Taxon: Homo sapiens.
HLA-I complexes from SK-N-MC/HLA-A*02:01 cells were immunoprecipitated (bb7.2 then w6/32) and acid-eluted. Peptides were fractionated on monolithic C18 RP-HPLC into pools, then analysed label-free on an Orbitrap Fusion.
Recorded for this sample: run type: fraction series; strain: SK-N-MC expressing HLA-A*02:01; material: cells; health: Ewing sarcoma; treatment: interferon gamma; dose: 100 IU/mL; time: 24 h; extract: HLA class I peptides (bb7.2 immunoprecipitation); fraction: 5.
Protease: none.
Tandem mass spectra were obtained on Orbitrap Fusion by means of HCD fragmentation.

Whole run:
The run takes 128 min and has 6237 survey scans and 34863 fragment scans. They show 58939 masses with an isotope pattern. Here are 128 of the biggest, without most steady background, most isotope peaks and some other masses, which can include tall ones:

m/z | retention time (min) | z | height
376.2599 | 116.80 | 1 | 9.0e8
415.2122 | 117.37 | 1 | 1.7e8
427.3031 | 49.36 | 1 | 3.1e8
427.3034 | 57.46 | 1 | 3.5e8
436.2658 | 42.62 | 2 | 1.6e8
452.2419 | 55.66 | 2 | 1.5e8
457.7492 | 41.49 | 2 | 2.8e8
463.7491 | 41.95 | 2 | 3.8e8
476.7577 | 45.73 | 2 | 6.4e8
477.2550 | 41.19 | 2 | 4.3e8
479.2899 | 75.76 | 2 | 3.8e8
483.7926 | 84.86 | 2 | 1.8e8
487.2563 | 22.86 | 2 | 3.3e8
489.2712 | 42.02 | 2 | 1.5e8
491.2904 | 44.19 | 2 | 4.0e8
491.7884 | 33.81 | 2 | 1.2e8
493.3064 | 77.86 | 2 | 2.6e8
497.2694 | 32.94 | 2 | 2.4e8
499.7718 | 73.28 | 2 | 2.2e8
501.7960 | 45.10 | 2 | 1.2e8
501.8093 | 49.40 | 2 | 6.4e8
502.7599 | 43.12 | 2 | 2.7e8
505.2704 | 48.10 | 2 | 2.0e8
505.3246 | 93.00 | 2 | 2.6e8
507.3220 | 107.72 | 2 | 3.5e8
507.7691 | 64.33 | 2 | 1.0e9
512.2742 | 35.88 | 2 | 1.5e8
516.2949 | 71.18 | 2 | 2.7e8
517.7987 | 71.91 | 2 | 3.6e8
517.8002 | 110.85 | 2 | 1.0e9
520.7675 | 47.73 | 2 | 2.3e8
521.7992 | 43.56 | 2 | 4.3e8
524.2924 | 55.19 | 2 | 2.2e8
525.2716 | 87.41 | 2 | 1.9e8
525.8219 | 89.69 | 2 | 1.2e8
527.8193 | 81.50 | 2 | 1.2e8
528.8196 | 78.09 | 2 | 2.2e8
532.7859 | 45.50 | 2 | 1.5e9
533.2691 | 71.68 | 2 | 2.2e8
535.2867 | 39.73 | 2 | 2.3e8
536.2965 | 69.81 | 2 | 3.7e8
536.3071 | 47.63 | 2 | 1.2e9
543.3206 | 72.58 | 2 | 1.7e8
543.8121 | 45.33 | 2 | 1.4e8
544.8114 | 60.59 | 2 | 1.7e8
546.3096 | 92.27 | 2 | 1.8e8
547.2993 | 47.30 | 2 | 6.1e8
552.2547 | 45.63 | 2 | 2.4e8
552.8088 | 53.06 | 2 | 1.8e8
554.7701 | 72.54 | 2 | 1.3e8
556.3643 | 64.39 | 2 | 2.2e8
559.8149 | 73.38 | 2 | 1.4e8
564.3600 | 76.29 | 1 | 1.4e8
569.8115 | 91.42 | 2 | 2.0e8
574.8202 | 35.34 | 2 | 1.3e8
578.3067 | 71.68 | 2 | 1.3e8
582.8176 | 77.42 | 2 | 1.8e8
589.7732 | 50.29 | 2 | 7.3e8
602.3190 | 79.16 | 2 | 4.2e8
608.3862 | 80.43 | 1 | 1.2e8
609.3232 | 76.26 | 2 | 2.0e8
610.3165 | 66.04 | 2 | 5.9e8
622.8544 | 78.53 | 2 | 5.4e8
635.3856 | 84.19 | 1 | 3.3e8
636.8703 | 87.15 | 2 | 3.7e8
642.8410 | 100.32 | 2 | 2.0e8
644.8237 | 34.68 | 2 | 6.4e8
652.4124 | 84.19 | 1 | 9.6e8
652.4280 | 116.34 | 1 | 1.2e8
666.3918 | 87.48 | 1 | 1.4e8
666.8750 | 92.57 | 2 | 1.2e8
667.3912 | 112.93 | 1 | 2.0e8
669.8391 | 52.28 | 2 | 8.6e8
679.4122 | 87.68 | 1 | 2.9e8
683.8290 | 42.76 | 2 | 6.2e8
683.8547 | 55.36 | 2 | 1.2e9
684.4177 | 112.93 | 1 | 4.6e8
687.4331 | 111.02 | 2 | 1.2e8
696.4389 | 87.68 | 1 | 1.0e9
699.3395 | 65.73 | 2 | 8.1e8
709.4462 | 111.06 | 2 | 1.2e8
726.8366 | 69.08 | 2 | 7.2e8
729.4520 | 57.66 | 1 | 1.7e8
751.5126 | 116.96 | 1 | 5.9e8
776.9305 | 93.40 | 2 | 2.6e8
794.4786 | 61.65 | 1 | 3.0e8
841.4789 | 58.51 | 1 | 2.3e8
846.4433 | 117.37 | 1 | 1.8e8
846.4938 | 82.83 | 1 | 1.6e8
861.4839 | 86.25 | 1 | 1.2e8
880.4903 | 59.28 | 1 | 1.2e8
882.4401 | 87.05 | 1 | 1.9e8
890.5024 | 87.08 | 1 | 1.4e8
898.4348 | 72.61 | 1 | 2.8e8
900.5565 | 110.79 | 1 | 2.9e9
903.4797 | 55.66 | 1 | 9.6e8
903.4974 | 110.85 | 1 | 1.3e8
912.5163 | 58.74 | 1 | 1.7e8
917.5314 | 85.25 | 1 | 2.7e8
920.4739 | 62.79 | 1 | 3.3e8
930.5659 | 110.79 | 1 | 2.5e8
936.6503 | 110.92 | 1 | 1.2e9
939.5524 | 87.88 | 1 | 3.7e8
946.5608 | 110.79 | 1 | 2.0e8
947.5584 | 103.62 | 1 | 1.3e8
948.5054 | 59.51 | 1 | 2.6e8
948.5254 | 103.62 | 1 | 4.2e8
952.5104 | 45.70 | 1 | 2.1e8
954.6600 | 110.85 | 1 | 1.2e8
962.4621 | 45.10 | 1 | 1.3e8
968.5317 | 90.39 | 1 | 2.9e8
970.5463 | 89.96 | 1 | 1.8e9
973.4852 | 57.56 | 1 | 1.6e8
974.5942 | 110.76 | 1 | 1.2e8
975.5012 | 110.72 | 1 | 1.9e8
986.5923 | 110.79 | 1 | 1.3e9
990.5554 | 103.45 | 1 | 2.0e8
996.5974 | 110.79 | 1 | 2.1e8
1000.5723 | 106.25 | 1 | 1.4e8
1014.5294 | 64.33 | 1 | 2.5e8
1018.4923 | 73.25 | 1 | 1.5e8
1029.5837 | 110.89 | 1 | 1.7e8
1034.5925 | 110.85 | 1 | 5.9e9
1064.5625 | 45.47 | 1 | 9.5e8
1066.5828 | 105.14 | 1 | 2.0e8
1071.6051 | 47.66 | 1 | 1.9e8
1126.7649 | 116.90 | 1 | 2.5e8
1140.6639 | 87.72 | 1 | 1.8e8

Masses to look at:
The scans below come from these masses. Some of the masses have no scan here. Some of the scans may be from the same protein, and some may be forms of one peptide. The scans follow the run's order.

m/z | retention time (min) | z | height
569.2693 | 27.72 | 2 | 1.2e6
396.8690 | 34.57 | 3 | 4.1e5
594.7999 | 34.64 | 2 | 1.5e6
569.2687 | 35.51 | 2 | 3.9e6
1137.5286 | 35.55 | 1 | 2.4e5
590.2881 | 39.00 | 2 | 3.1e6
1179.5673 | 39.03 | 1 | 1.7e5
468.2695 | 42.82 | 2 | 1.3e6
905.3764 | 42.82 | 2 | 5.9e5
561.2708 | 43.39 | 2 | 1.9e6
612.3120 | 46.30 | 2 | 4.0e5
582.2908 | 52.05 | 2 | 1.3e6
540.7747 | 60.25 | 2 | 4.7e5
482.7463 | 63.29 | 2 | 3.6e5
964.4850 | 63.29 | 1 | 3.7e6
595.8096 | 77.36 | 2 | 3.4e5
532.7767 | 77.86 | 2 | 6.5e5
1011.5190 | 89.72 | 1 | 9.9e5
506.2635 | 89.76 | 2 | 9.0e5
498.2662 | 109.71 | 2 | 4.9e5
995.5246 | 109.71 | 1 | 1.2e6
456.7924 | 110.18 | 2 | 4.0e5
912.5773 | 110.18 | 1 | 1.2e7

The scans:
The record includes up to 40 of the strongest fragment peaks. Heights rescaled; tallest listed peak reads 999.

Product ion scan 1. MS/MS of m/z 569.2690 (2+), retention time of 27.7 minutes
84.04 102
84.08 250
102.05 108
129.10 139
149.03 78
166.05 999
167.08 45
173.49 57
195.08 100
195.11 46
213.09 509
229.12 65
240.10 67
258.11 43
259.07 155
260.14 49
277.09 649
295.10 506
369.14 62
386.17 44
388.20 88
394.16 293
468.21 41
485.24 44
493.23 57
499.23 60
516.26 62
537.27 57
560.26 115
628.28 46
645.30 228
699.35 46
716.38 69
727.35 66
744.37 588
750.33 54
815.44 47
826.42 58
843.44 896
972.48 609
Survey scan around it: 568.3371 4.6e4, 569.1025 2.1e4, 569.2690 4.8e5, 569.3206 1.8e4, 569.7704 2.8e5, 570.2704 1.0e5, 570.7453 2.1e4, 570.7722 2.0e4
Suggested sequence: KMQQEVVEM[Oxidation]
Reliability: 99%
From: Targeting protein for Xklp2 (TPX2, Q9ULW0)
Fragment ions:
84.04 102 Imm-E-H2O
84.08 250 Imm-K-NH3
102.05 108 Imm-E
129.10 139 ?
149.03 78 ?
166.05 999 y1
167.08 45 ?
173.49 57 ?
195.08 100 ?
195.11 46 ?
213.09 509 ?
229.12 65 internal EV
240.10 67 internal QE-H2O
258.11 43 internal QE
259.07 155 ?
260.14 49 b2
277.09 649 y2-H2O
295.10 506 y2
369.14 62 ?
386.17 44 internal QQE
388.20 88 b3
394.16 293 y3
468.21 41 ?
485.24 44 internal QQEV
493.23 57 y4
499.23 60 b4-NH3
516.26 62 b4
537.27 57 precursor-CH4SO++
560.26 115 precursor-H2O++
628.28 46 b5-NH3
645.30 228 b5
699.35 46 ?
716.38 69 a6
727.35 66 b6-NH3
744.37 588 b6
750.33 54 y6
815.44 47 a7
826.42 58 b7-NH3
843.44 896 b7
972.48 609 b8

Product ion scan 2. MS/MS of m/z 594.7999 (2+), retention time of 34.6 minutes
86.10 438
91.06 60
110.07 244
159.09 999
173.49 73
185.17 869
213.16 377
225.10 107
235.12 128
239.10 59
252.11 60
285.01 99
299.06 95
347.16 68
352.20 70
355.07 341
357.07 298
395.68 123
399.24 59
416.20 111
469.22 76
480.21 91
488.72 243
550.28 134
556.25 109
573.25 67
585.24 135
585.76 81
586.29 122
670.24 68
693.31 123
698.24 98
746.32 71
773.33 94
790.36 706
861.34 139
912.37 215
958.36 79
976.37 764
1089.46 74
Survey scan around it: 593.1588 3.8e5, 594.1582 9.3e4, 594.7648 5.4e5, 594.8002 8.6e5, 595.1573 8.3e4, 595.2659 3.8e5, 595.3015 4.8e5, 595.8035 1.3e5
Suggested sequence: VLWPHSHNQA
Reliability: 99%
From: Protein EURL homolog (EURL, Q9NYK6)
Fragment ions:
86.10 438 Imm-L/I
91.06 60 ?
110.07 244 Imm-H
159.09 999 Imm-W
173.49 73 ?
185.17 869 a2
213.16 377 b2
225.10 107 internal HS
235.12 128 internal PH
239.10 59 ?
252.11 60 internal HN
285.01 99 ?
299.06 95 ?
347.16 68 y6++
352.20 70 ?
355.07 341 ?
357.07 298 ?
395.68 123 y7++
399.24 59 b3
416.20 111 ?
469.22 76 y4
480.21 91 y8-NH3++
488.72 243 y8++
550.28 134 b9++
556.25 109 y5
573.25 67 internal PHSHN
585.24 135 ?
585.76 81 ?
586.29 122 precursor-NH3++
670.24 68 ?
693.31 123 y6
698.24 98 ?
746.32 71 ?
773.33 94 y7-NH3
790.36 706 y7
861.34 139 ?
912.37 215 ?
958.36 79 ?
976.37 764 ?
1089.46 74 ?

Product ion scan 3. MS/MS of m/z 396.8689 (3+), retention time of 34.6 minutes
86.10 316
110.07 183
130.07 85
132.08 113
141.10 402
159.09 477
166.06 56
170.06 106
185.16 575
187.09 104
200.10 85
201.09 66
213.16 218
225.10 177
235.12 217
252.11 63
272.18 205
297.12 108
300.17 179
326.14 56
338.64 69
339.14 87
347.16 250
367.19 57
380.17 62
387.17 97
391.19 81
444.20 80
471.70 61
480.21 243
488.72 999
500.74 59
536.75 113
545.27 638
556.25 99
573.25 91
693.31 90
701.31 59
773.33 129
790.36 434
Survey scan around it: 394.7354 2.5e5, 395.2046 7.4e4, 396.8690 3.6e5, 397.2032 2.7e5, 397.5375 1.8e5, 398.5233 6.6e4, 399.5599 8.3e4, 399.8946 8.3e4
Same neutral mass as scan 2, at another charge and at about the same time. The peaks in common include scan 2's b2, y5, y6, y6++, y7 and y8++.
Suggested sequence: VLWPHSHNQA
Reliability: 99%
From: Protein EURL homolog (EURL, Q9NYK6)
Fragment ions:
86.10 316 Imm-L/I
110.07 183 Imm-H
130.07 85 ?
132.08 113 ?
141.10 402 ?
159.09 477 Imm-W
166.06 56 ?
170.06 106 ?
185.16 575 a2
187.09 104 ?
200.10 85 y2-H2O
201.09 66 y2-NH3
213.16 218 b2
225.10 177 internal HS
235.12 217 internal PH
252.11 63 internal HN
272.18 205 internal LW-CO
297.12 108 ?
300.17 179 internal LW
326.14 56 ?
338.64 69 y6-NH3++
339.14 87 internal SHN
347.16 250 y6++
367.19 57 ?
380.17 62 internal HNQ
387.17 97 y7-NH3++
391.19 81 precursor-NH3+++
444.20 80 ?
471.70 61 ?
480.21 243 y8-NH3++
488.72 999 y8++
500.74 59 ?
536.75 113 y9-NH3++
545.27 638 y9++
556.25 99 y5
573.25 91 internal PHSHN
693.31 90 y6
701.31 59 internal PHSHNQ
773.33 129 y7-NH3
790.36 434 y7

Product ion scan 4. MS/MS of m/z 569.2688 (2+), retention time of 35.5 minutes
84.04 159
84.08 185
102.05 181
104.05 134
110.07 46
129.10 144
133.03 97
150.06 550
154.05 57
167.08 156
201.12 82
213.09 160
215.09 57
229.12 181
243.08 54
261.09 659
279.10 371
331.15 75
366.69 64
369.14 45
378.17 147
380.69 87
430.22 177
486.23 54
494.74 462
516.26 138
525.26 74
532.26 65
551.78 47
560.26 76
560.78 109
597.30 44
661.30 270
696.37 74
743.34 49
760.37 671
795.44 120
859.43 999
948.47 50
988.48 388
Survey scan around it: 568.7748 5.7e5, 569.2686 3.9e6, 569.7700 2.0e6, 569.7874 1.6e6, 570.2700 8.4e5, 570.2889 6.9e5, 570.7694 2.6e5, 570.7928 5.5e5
Suggested sequence: KM[Oxidation]QQEVVEM
Reliability: 99%
From: Targeting protein for Xklp2 (TPX2, Q9ULW0)
Fragment ions:
84.04 159 Imm-E-H2O
84.08 185 Imm-K-NH3
102.05 181 Imm-E
104.05 134 Imm-M
110.07 46 ?
129.10 144 ?
133.03 97 ?
150.06 550 y1
154.05 57 ?
167.08 156 ?
201.12 82 internal EV-CO
213.09 160 ?
215.09 57 ?
229.12 181 internal EV
243.08 54 ?
261.09 659 y2-H2O
279.10 371 y2
331.15 75 b5++
366.69 64 ?
369.14 45 ?
378.17 147 y3
380.69 87 b6++
430.22 177 b7++
486.23 54 b8-NH3++
494.74 462 b8++
516.26 138 ?
525.26 74 ?
532.26 65 b4
551.78 47 ?
560.26 76 precursor-H2O++
560.78 109 ?
597.30 44 b5-CH4SO
661.30 270 b5
696.37 74 b6-CH4SO
743.34 49 b6-NH3
760.37 671 b6
795.44 120 b7-CH4SO
859.43 999 b7
948.47 50 ?
988.48 388 b8

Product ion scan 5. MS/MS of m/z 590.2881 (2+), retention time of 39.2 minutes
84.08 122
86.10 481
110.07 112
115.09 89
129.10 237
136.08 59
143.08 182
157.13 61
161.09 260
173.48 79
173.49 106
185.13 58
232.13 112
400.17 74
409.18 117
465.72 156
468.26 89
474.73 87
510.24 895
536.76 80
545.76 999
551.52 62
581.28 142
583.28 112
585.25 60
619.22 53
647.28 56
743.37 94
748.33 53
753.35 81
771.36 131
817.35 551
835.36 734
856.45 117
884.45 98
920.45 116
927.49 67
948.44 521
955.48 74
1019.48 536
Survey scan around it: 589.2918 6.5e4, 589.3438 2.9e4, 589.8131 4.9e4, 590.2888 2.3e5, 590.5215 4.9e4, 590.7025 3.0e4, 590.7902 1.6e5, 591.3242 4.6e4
Suggested sequence: RLM[Oxidation]DDTSIAAA
Reliability: 99%
From: Trafficking protein particle complex subunit 11 (TRAPPC11, Q7Z392)
Fragment ions:
84.08 122 ?
86.10 481 Imm-L/I
110.07 112 ?
115.09 89 ?
129.10 237 ?
136.08 59 ?
143.08 182 y2-H2O
157.13 61 internal IA-CO
161.09 260 y2
173.48 79 ?
173.49 106 ?
185.13 58 internal IA
232.13 112 y3
400.17 74 ?
409.18 117 b7-H2O++
465.72 156 b8-H2O++
468.26 89 b4-CH4SO
474.73 87 b8++
510.24 895 b9++
536.76 80 b10-H2O++
545.76 999 b10++
551.52 62 ?
581.28 142 precursor-H2O++
583.28 112 b5-CH4SO
585.25 60 ?
619.22 53 ?
647.28 56 b5
743.37 94 ?
748.33 53 b6
753.35 81 ?
771.36 131 b7-CH4SO
817.35 551 b7-H2O
835.36 734 b7
856.45 117 ?
884.45 98 b8-CH4SO
920.45 116 a8
927.49 67 ?
948.44 521 b8
955.48 74 b9-CH4SO
1019.48 536 b9

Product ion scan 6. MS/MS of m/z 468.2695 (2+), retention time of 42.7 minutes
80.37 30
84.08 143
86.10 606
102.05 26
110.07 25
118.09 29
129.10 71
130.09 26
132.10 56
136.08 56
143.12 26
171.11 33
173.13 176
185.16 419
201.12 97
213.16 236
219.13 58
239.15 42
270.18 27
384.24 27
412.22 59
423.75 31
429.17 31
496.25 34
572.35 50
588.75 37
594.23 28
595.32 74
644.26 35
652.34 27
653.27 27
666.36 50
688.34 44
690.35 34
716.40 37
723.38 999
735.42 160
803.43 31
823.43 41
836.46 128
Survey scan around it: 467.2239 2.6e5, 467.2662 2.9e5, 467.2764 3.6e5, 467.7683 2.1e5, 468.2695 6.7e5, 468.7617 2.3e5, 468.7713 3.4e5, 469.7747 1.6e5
Suggested sequence: VLGARGYSL
Reliability: 65%
Could also be: VLGAVRSYA (confidence 25%)
Fragment ions (first sequence):
80.37 30 ?
84.08 143 ?
86.10 606 Imm-L/I
102.05 26 ?
110.07 25 ?
118.09 29 ?
129.10 71 ?
130.09 26 ?
132.10 56 y1
136.08 56 Imm-Y
143.12 26 internal LG-CO
171.11 33 internal LG
173.13 176 ?
185.16 419 a2
201.12 97 y2-H2O
213.16 236 b2
219.13 58 y2
239.15 42 ?
270.18 27 b3
384.24 27 ?
412.22 59 ?
423.75 31 ?
429.17 31 ?
496.25 34 ?
572.35 50 ?
588.75 37 ?
594.23 28 ?
595.32 74 y5
644.26 35 ?
652.34 27 ?
653.27 27 ?
666.36 50 y6
688.34 44 ?
690.35 34 ?
716.40 37 ?
723.38 999 y7
735.42 160 ?
803.43 31 ?
823.43 41 ?
836.46 128 y8

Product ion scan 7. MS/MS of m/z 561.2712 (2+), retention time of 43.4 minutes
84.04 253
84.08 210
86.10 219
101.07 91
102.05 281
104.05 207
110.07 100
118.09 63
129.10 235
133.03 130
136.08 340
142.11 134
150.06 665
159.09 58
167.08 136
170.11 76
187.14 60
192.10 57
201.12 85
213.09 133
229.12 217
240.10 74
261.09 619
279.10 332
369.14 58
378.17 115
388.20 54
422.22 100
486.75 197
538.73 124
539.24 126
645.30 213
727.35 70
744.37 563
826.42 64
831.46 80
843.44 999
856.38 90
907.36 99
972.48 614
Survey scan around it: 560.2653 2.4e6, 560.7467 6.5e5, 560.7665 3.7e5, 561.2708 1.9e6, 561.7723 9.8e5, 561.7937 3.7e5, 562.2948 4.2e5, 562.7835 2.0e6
Relative to scan 4, the neutral mass is about 16.00 Da lighter. Shared peaks include that scan's y1, y2 and y3. Moved by the same mass, divided by the ion's charge: that scan's b5 to 645.30, b6 to 744.37, b7 to 843.44, b7++ to 422.22, b8 to 972.48.
Suggested sequence: KMQQEVVEM
Reliability: 99%
From: Targeting protein for Xklp2 (TPX2, Q9ULW0)
Fragment ions:
84.04 253 Imm-E-H2O
84.08 210 Imm-K-NH3
86.10 219 ?
101.07 91 Imm-Q
102.05 281 Imm-E
104.05 207 Imm-M
110.07 100 ?
118.09 63 ?
129.10 235 ?
133.03 130 ?
136.08 340 ?
142.11 134 ?
150.06 665 y1
159.09 58 ?
167.08 136 ?
170.11 76 ?
187.14 60 ?
192.10 57 ?
201.12 85 internal EV-CO
213.09 133 ?
229.12 217 internal EV
240.10 74 ?
261.09 619 y2-H2O
279.10 332 y2
369.14 58 ?
378.17 115 y3
388.20 54 b3
422.22 100 b7++
486.75 197 b8++
538.73 124 ?
539.24 126 ?
645.30 213 b5
727.35 70 b6-NH3
744.37 563 b6
826.42 64 b7-NH3
831.46 80 ?
843.44 999 b7
856.38 90 ?
907.36 99 ?
972.48 614 b8

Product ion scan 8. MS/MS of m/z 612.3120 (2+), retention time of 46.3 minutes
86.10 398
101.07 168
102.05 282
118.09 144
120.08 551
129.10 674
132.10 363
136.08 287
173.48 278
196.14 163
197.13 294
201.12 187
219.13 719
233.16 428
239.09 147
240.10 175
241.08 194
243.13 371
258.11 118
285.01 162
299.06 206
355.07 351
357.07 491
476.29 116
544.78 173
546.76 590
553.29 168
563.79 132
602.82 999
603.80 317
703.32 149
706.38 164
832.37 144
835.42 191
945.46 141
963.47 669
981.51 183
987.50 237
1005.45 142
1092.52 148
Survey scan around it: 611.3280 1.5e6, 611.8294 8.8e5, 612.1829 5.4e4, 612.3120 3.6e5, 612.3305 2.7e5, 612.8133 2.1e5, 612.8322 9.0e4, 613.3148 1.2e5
Suggested sequence: FLKSTEEQEL
Reliability: 99%
From: Targeting protein for Xklp2 (TPX2, Q9ULW0)
Fragment ions:
86.10 398 Imm-L/I
101.07 168 Imm-Q
102.05 282 Imm-E
118.09 144 ?
120.08 551 Imm-F
129.10 674 ?
132.10 363 y1
136.08 287 ?
173.48 278 ?
196.14 163 ?
197.13 294 ?
201.12 187 ?
219.13 719 ?
233.16 428 a2
239.09 147 ?
240.10 175 ?
241.08 194 ?
243.13 371 y2-H2O
258.11 118 ?
285.01 162 ?
299.06 206 ?
355.07 351 ?
357.07 491 ?
476.29 116 b4
544.78 173 ?
546.76 590 b9++
553.29 168 ?
563.79 132 ?
602.82 999 ?
603.80 317 precursor-NH3++
703.32 149 ?
706.38 164 b6
832.37 144 ?
835.42 191 b7
945.46 141 b8-H2O
963.47 669 b8
981.51 183 ?
987.50 237 ?
1005.45 142 ?
1092.52 148 b9

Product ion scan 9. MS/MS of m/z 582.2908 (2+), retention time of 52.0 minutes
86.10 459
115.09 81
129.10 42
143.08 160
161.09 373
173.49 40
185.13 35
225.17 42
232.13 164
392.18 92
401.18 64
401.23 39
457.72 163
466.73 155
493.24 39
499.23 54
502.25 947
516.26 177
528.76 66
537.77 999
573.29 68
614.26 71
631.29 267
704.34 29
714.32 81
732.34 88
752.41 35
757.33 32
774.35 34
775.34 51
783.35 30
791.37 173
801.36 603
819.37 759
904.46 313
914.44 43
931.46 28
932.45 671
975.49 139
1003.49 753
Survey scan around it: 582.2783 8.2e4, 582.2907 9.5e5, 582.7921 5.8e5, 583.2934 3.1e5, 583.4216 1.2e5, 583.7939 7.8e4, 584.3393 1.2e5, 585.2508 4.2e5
Against scan 5, this peptide measures about 15.99 Da lighter. Shared peaks include that scan's y2 and y3. Moved by the same mass, divided by the ion's charge: that scan's b5 to 631.29, b6 to 732.34, b7 to 819.37, b8 to 932.45, b8++ to 466.73.
Suggested sequence: RLMDDTSIAAA
Reliability: 99%
From: Trafficking protein particle complex subunit 11 (TRAPPC11, Q7Z392)
Fragment ions:
86.10 459 Imm-L/I
115.09 81 ?
129.10 42 ?
143.08 160 y2-H2O
161.09 373 y2
173.49 40 ?
185.13 35 internal IA
225.17 42 ?
232.13 164 y3
392.18 92 ?
401.18 64 b7-H2O++
401.23 39 b3
457.72 163 b8-H2O++
466.73 155 b8++
493.24 39 b9-H2O++
499.23 54 b4-NH3
502.25 947 b9++
516.26 177 b4
528.76 66 b10-H2O++
537.77 999 b10++
573.29 68 precursor-H2O++
614.26 71 b5-NH3
631.29 267 b5
704.34 29 a6
714.32 81 b6-H2O
732.34 88 b6
752.41 35 ?
757.33 32 ?
774.35 34 ?
775.34 51 ?
783.35 30 ?
791.37 173 a7
801.36 603 b7-H2O
819.37 759 b7
904.46 313 a8
914.44 43 b8-H2O
931.46 28 ?
932.45 671 b8
975.49 139 a9
1003.49 753 b9

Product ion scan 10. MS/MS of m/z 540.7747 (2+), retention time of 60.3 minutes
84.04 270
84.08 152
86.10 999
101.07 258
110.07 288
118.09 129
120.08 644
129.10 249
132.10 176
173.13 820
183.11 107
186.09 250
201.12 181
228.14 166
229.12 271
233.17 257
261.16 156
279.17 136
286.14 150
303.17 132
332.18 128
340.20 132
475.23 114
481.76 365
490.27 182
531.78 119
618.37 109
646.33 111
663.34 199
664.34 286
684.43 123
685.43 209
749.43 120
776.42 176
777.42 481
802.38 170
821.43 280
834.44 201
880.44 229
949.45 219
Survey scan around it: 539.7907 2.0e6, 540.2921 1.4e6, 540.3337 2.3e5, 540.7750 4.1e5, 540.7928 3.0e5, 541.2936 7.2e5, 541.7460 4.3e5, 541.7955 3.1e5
Suggested sequence: SLM[Oxidation]DPNKFL
Reliability: 99%
From: E3 ubiquitin-protein ligase UBR1 (UBR1, Q8IWV7)
Fragment ions:
84.04 270 ?
84.08 152 Imm-K-NH3
86.10 999 Imm-L/I
101.07 258 ?
110.07 288 ?
118.09 129 ?
120.08 644 Imm-F
129.10 249 ?
132.10 176 y1
173.13 820 a2
183.11 107 b2-H2O
186.09 250 ?
201.12 181 b2
228.14 166 ?
229.12 271 ?
233.17 257 ?
261.16 156 y4++
279.17 136 y2
286.14 150 ?
303.17 132 ?
332.18 128 ?
340.20 132 internal PNK
475.23 114 b8++
481.76 365 ?
490.27 182 ?
531.78 119 ?
618.37 109 y5
646.33 111 ?
663.34 199 ?
664.34 286 ?
684.43 123 ?
685.43 209 ?
749.43 120 ?
776.42 176 ?
777.42 481 ?
802.38 170 b7
821.43 280 ?
834.44 201 ?
880.44 229 y7
949.45 219 b8

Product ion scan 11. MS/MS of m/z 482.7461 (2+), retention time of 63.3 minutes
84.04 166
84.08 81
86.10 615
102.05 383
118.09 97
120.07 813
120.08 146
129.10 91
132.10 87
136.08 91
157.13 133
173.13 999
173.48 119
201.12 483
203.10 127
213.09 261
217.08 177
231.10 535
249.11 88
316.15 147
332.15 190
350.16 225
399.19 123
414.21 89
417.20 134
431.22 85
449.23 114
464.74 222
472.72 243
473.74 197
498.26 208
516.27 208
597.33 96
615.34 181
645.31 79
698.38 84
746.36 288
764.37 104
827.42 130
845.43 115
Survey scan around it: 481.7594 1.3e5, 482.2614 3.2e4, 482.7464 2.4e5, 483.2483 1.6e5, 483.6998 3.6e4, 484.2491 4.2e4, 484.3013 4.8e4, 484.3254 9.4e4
Suggested sequence: SLTDVVTET
Reliability: 99%
From: Serine/threonine-protein kinase PAK 1 (PAK1, Q13153) (or a close relative)
Fragment ions:
84.04 166 Imm-E-H2O
84.08 81 ?
86.10 615 Imm-L/I
102.05 383 y1-H2O
118.09 97 ?
120.07 813 y1
120.08 146 ?
129.10 91 ?
132.10 87 ?
136.08 91 ?
157.13 133 ?
173.13 999 a2
173.48 119 ?
201.12 483 b2
203.10 127 ?
213.09 261 ?
217.08 177 internal TD
231.10 535 y2-H2O
249.11 88 y2
316.15 147 internal TDV
332.15 190 y3-H2O
350.16 225 y3
399.19 123 b4-H2O
414.21 89 ?
417.20 134 b4
431.22 85 y4-H2O
449.23 114 y4
464.74 222 ?
472.72 243 ?
473.74 197 precursor-H2O++
498.26 208 b5-H2O
516.27 208 b5
597.33 96 b6-H2O
615.34 181 b6
645.31 79 y6-H2O
698.38 84 b7-H2O
746.36 288 y7-H2O
764.37 104 y7
827.42 130 b8-H2O
845.43 115 b8

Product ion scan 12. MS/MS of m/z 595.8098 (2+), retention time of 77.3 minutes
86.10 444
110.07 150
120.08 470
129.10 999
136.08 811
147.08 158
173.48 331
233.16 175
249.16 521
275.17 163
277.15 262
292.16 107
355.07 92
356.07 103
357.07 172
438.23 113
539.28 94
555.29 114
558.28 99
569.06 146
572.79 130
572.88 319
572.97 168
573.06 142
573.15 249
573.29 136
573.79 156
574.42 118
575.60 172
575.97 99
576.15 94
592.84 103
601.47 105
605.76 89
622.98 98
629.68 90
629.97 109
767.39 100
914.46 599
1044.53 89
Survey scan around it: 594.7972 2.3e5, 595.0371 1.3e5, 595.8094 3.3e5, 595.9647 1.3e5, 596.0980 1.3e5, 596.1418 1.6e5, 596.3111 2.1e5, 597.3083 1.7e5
Suggested sequence: YLFDLTYKQ
Reliability: 99%
From: WD and tetratricopeptide repeats protein 1 (WDTC1, Q8N5D0)
Fragment ions:
86.10 444 Imm-L/I
110.07 150 ?
120.08 470 Imm-F
129.10 999 ?
136.08 811 Imm-Y
147.08 158 y1
173.48 331 ?
233.16 175 ?
249.16 521 a2
275.17 163 y2
277.15 262 b2
292.16 107 internal YK
355.07 92 ?
356.07 103 ?
357.07 172 ?
438.23 113 y3
539.28 94 y4
555.29 114 ?
558.28 99 ?
569.06 146 ?
572.79 130 ?
572.88 319 ?
572.97 168 ?
573.06 142 ?
573.15 249 ?
573.29 136 ?
573.79 156 ?
574.42 118 ?
575.60 172 ?
575.97 99 ?
576.15 94 ?
592.84 103 ?
601.47 105 ?
605.76 89 ?
622.98 98 ?
629.68 90 ?
629.97 109 ?
767.39 100 y6
914.46 599 y7
1044.53 89 b8

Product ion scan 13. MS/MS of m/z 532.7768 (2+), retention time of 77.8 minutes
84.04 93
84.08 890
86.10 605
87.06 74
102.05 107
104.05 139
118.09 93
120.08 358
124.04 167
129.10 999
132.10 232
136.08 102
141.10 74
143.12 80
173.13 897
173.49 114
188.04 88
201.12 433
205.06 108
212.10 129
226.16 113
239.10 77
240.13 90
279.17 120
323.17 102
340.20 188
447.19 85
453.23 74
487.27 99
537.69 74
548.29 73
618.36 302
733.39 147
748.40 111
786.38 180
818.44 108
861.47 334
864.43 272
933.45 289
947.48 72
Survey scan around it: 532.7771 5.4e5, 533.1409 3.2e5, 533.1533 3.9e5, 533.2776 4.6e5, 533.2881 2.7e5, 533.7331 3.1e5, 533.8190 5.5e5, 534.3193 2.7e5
Compared with scan 10, the neutral mass is about 16.00 Da lighter. The peaks in common include that scan's b2, y1, y2 and y5. Moved by the same mass: that scan's b7 to 786.38, b8 to 933.45, y7 to 864.43.
Suggested sequence: SLMDPNKFL
Reliability: 99%
From: E3 ubiquitin-protein ligase UBR1 (UBR1, Q8IWV7)
Fragment ions:
84.04 93 ?
84.08 890 Imm-K-NH3
86.10 605 Imm-L/I
87.06 74 Imm-N
102.05 107 ?
104.05 139 Imm-M
118.09 93 ?
120.08 358 Imm-F
124.04 167 ?
129.10 999 ?
132.10 232 y1
136.08 102 ?
141.10 74 ?
143.12 80 ?
173.13 897 a2
173.49 114 ?
188.04 88 ?
201.12 433 b2
205.06 108 ?
212.10 129 internal PN
226.16 113 ?
239.10 77 ?
240.13 90 ?
279.17 120 y2
323.17 102 ?
340.20 188 internal PNK
447.19 85 b4
453.23 74 ?
487.27 99 internal PNKF
537.69 74 ?
548.29 73 ?
618.36 302 y5
733.39 147 y6
748.40 111 ?
786.38 180 b7
818.44 108 ?
861.47 334 ?
864.43 272 y7
933.45 289 b8
947.48 72 ?

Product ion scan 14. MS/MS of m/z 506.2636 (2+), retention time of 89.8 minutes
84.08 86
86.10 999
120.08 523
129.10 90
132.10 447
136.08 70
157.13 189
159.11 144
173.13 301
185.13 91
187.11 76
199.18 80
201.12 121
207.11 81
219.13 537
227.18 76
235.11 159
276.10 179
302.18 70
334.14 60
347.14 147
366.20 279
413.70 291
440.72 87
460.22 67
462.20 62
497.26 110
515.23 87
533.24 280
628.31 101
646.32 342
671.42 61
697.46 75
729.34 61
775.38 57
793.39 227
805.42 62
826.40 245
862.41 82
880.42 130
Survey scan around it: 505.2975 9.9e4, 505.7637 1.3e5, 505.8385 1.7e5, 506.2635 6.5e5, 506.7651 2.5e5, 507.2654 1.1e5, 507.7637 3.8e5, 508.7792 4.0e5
Suggested sequence: SVM[Oxidation]QAIFSI
Reliability: 99%
From: Ubiquitin carboxyl-terminal hydrolase 13 (USP13, Q92995)
Fragment ions:
84.08 86 ?
86.10 999 Imm-L/I
120.08 523 Imm-F
129.10 90 ?
132.10 447 y1
136.08 70 ?
157.13 189 internal AI-CO
159.11 144 a2
173.13 301 ?
185.13 91 internal AI
187.11 76 b2
199.18 80 ?
201.12 121 y2-H2O
207.11 81 internal FS-CO
219.13 537 y2
227.18 76 ?
235.11 159 internal FS
276.10 179 internal M[Oxidation]Q
302.18 70 ?
334.14 60 b3
347.14 147 internal M[Oxidation]QA
366.20 279 y3
413.70 291 ?
440.72 87 ?
460.22 67 internal M[Oxidation]QAI
462.20 62 b4
497.26 110 precursor-H2O++
515.23 87 b5-H2O
533.24 280 b5
628.31 101 b6-H2O
646.32 342 b6
671.42 61 ?
697.46 75 ?
729.34 61 ?
775.38 57 b7-H2O
793.39 227 b7
805.42 62 ?
826.40 245 ?
862.41 82 b8-H2O
880.42 130 b8

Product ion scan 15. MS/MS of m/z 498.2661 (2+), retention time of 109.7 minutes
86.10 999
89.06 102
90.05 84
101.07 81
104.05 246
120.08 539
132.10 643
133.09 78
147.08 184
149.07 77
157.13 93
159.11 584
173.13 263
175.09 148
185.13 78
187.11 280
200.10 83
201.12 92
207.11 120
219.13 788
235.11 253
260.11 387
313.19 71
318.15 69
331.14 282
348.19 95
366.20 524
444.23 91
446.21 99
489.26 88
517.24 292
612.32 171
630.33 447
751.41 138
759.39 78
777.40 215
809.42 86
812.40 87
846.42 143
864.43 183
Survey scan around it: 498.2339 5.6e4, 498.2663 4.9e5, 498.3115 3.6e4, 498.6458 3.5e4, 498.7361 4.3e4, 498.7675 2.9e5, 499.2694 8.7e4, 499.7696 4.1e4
Against scan 14, the neutral mass is about 16.00 Da lighter. The peaks in common include scan 14's b2, y1, y2 and y3. Shifted by that mass: that scan's b3 to 318.15, b4 to 446.21, b5 to 517.24, b6 to 630.33, b7 to 777.40.
Suggested sequence: SVMQAIFSI
Reliability: 99%
From: Ubiquitin carboxyl-terminal hydrolase 13 (USP13, Q92995)
Fragment ions:
86.10 999 Imm-L/I
89.06 102 ?
90.05 84 ?
101.07 81 Imm-Q
104.05 246 Imm-M
120.08 539 Imm-F
132.10 643 y1
133.09 78 ?
147.08 184 ?
149.07 77 ?
157.13 93 internal AI-CO
159.11 584 a2
173.13 263 ?
175.09 148 ?
185.13 78 internal AI
187.11 280 b2
200.10 83 internal QA
201.12 92 y2-H2O
207.11 120 internal FS-CO
219.13 788 y2
235.11 253 internal FS
260.11 387 internal MQ
313.19 71 internal QAI
318.15 69 b3
331.14 282 internal MQA
348.19 95 y3-H2O
366.20 524 y3
444.23 91 internal MQAI
446.21 99 b4
489.26 88 precursor-H2O++
517.24 292 b5
612.32 171 b6-H2O
630.33 447 b6
751.41 138 ?
759.39 78 b7-H2O
777.40 215 b7
809.42 86 y7
812.40 87 ?
846.42 143 b8-H2O
864.43 183 b8

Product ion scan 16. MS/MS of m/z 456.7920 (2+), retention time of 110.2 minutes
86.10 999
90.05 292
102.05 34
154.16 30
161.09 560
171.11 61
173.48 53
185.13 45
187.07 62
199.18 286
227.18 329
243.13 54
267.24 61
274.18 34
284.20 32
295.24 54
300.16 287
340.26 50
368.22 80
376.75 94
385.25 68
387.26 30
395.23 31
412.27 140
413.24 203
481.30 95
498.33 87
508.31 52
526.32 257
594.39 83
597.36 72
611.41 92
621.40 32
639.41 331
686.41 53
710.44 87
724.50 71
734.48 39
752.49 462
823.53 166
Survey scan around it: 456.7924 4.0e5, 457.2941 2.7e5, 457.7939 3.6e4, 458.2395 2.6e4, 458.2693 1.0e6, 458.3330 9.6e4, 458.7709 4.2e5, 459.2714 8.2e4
Suggested sequence: GELLLLLAA
Reliability: 90%
Fragment ions:
86.10 999 Imm-L/I
90.05 292 y1
102.05 34 Imm-E
154.16 30 ?
161.09 560 y2
171.11 61 ?
173.48 53 ?
185.13 45 internal LA
187.07 62 b2
199.18 286 internal LL-CO
227.18 329 internal LL
243.13 54 internal EL
267.24 61 ?
274.18 34 y3
284.20 32 ?
295.24 54 ?
300.16 287 b3
340.26 50 internal LLL
368.22 80 ?
376.75 94 ?
385.25 68 a4
387.26 30 y4
395.23 31 b4-H2O
412.27 140 ?
413.24 203 b4
481.30 95 ?
498.33 87 a5
508.31 52 b5-H2O
526.32 257 b5
594.39 83 ?
597.36 72 ?
611.41 92 a6
621.40 32 b6-H2O
639.41 331 b6
686.41 53 ?
710.44 87 ?
724.50 71 a7
734.48 39 b7-H2O
752.49 462 b7
823.53 166 b8

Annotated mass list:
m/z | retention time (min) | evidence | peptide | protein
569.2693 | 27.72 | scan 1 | KMQQEVVEM[Oxidation] | TPX2
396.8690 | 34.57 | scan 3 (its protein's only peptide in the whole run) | VLWPHSHNQA | EURL (rests on one peptide)
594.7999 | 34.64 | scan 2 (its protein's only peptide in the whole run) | VLWPHSHNQA | EURL (rests on one peptide)
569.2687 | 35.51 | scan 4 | KM[Oxidation]QQEVVEM | TPX2
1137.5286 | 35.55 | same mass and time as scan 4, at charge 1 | KM[Oxidation]QQEVVEM | TPX2
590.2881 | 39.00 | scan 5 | RLM[Oxidation]DDTSIAAA | TRAPPC11
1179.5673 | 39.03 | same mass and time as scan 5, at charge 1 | RLM[Oxidation]DDTSIAAA | TRAPPC11
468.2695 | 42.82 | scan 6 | VLGARGYSL (uncertain) | -
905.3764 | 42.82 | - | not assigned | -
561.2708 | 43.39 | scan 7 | KMQQEVVEM | TPX2
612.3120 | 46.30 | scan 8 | FLKSTEEQEL | TPX2
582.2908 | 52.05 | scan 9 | RLMDDTSIAAA | TRAPPC11
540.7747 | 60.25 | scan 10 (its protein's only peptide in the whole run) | SLM[Oxidation]DPNKFL | UBR1 (rests on one peptide)
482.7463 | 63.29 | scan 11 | SLTDVVTET | PAK1 (or a close relative)
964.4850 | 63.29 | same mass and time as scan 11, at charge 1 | SLTDVVTET | PAK1 (or a close relative)
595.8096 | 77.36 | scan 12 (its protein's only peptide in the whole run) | YLFDLTYKQ | WDTC1 (rests on one peptide)
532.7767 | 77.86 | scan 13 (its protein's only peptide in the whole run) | SLMDPNKFL | UBR1 (rests on one peptide)
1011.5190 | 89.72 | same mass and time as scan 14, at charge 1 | SVM[Oxidation]QAIFSI | USP13
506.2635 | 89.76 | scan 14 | SVM[Oxidation]QAIFSI | USP13
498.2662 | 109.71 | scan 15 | SVMQAIFSI | USP13
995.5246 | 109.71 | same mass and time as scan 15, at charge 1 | SVMQAIFSI | USP13
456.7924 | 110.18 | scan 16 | GELLLLLAA | -
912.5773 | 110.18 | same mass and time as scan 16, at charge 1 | GELLLLLAA | -

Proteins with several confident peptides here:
- Scans 1, 4, 7 and 8: 2 peptides of Targeting protein for Xklp2 (TPX2, Q9ULW0). These scans cover residues 206-215 and 220-228 of its 747 residues.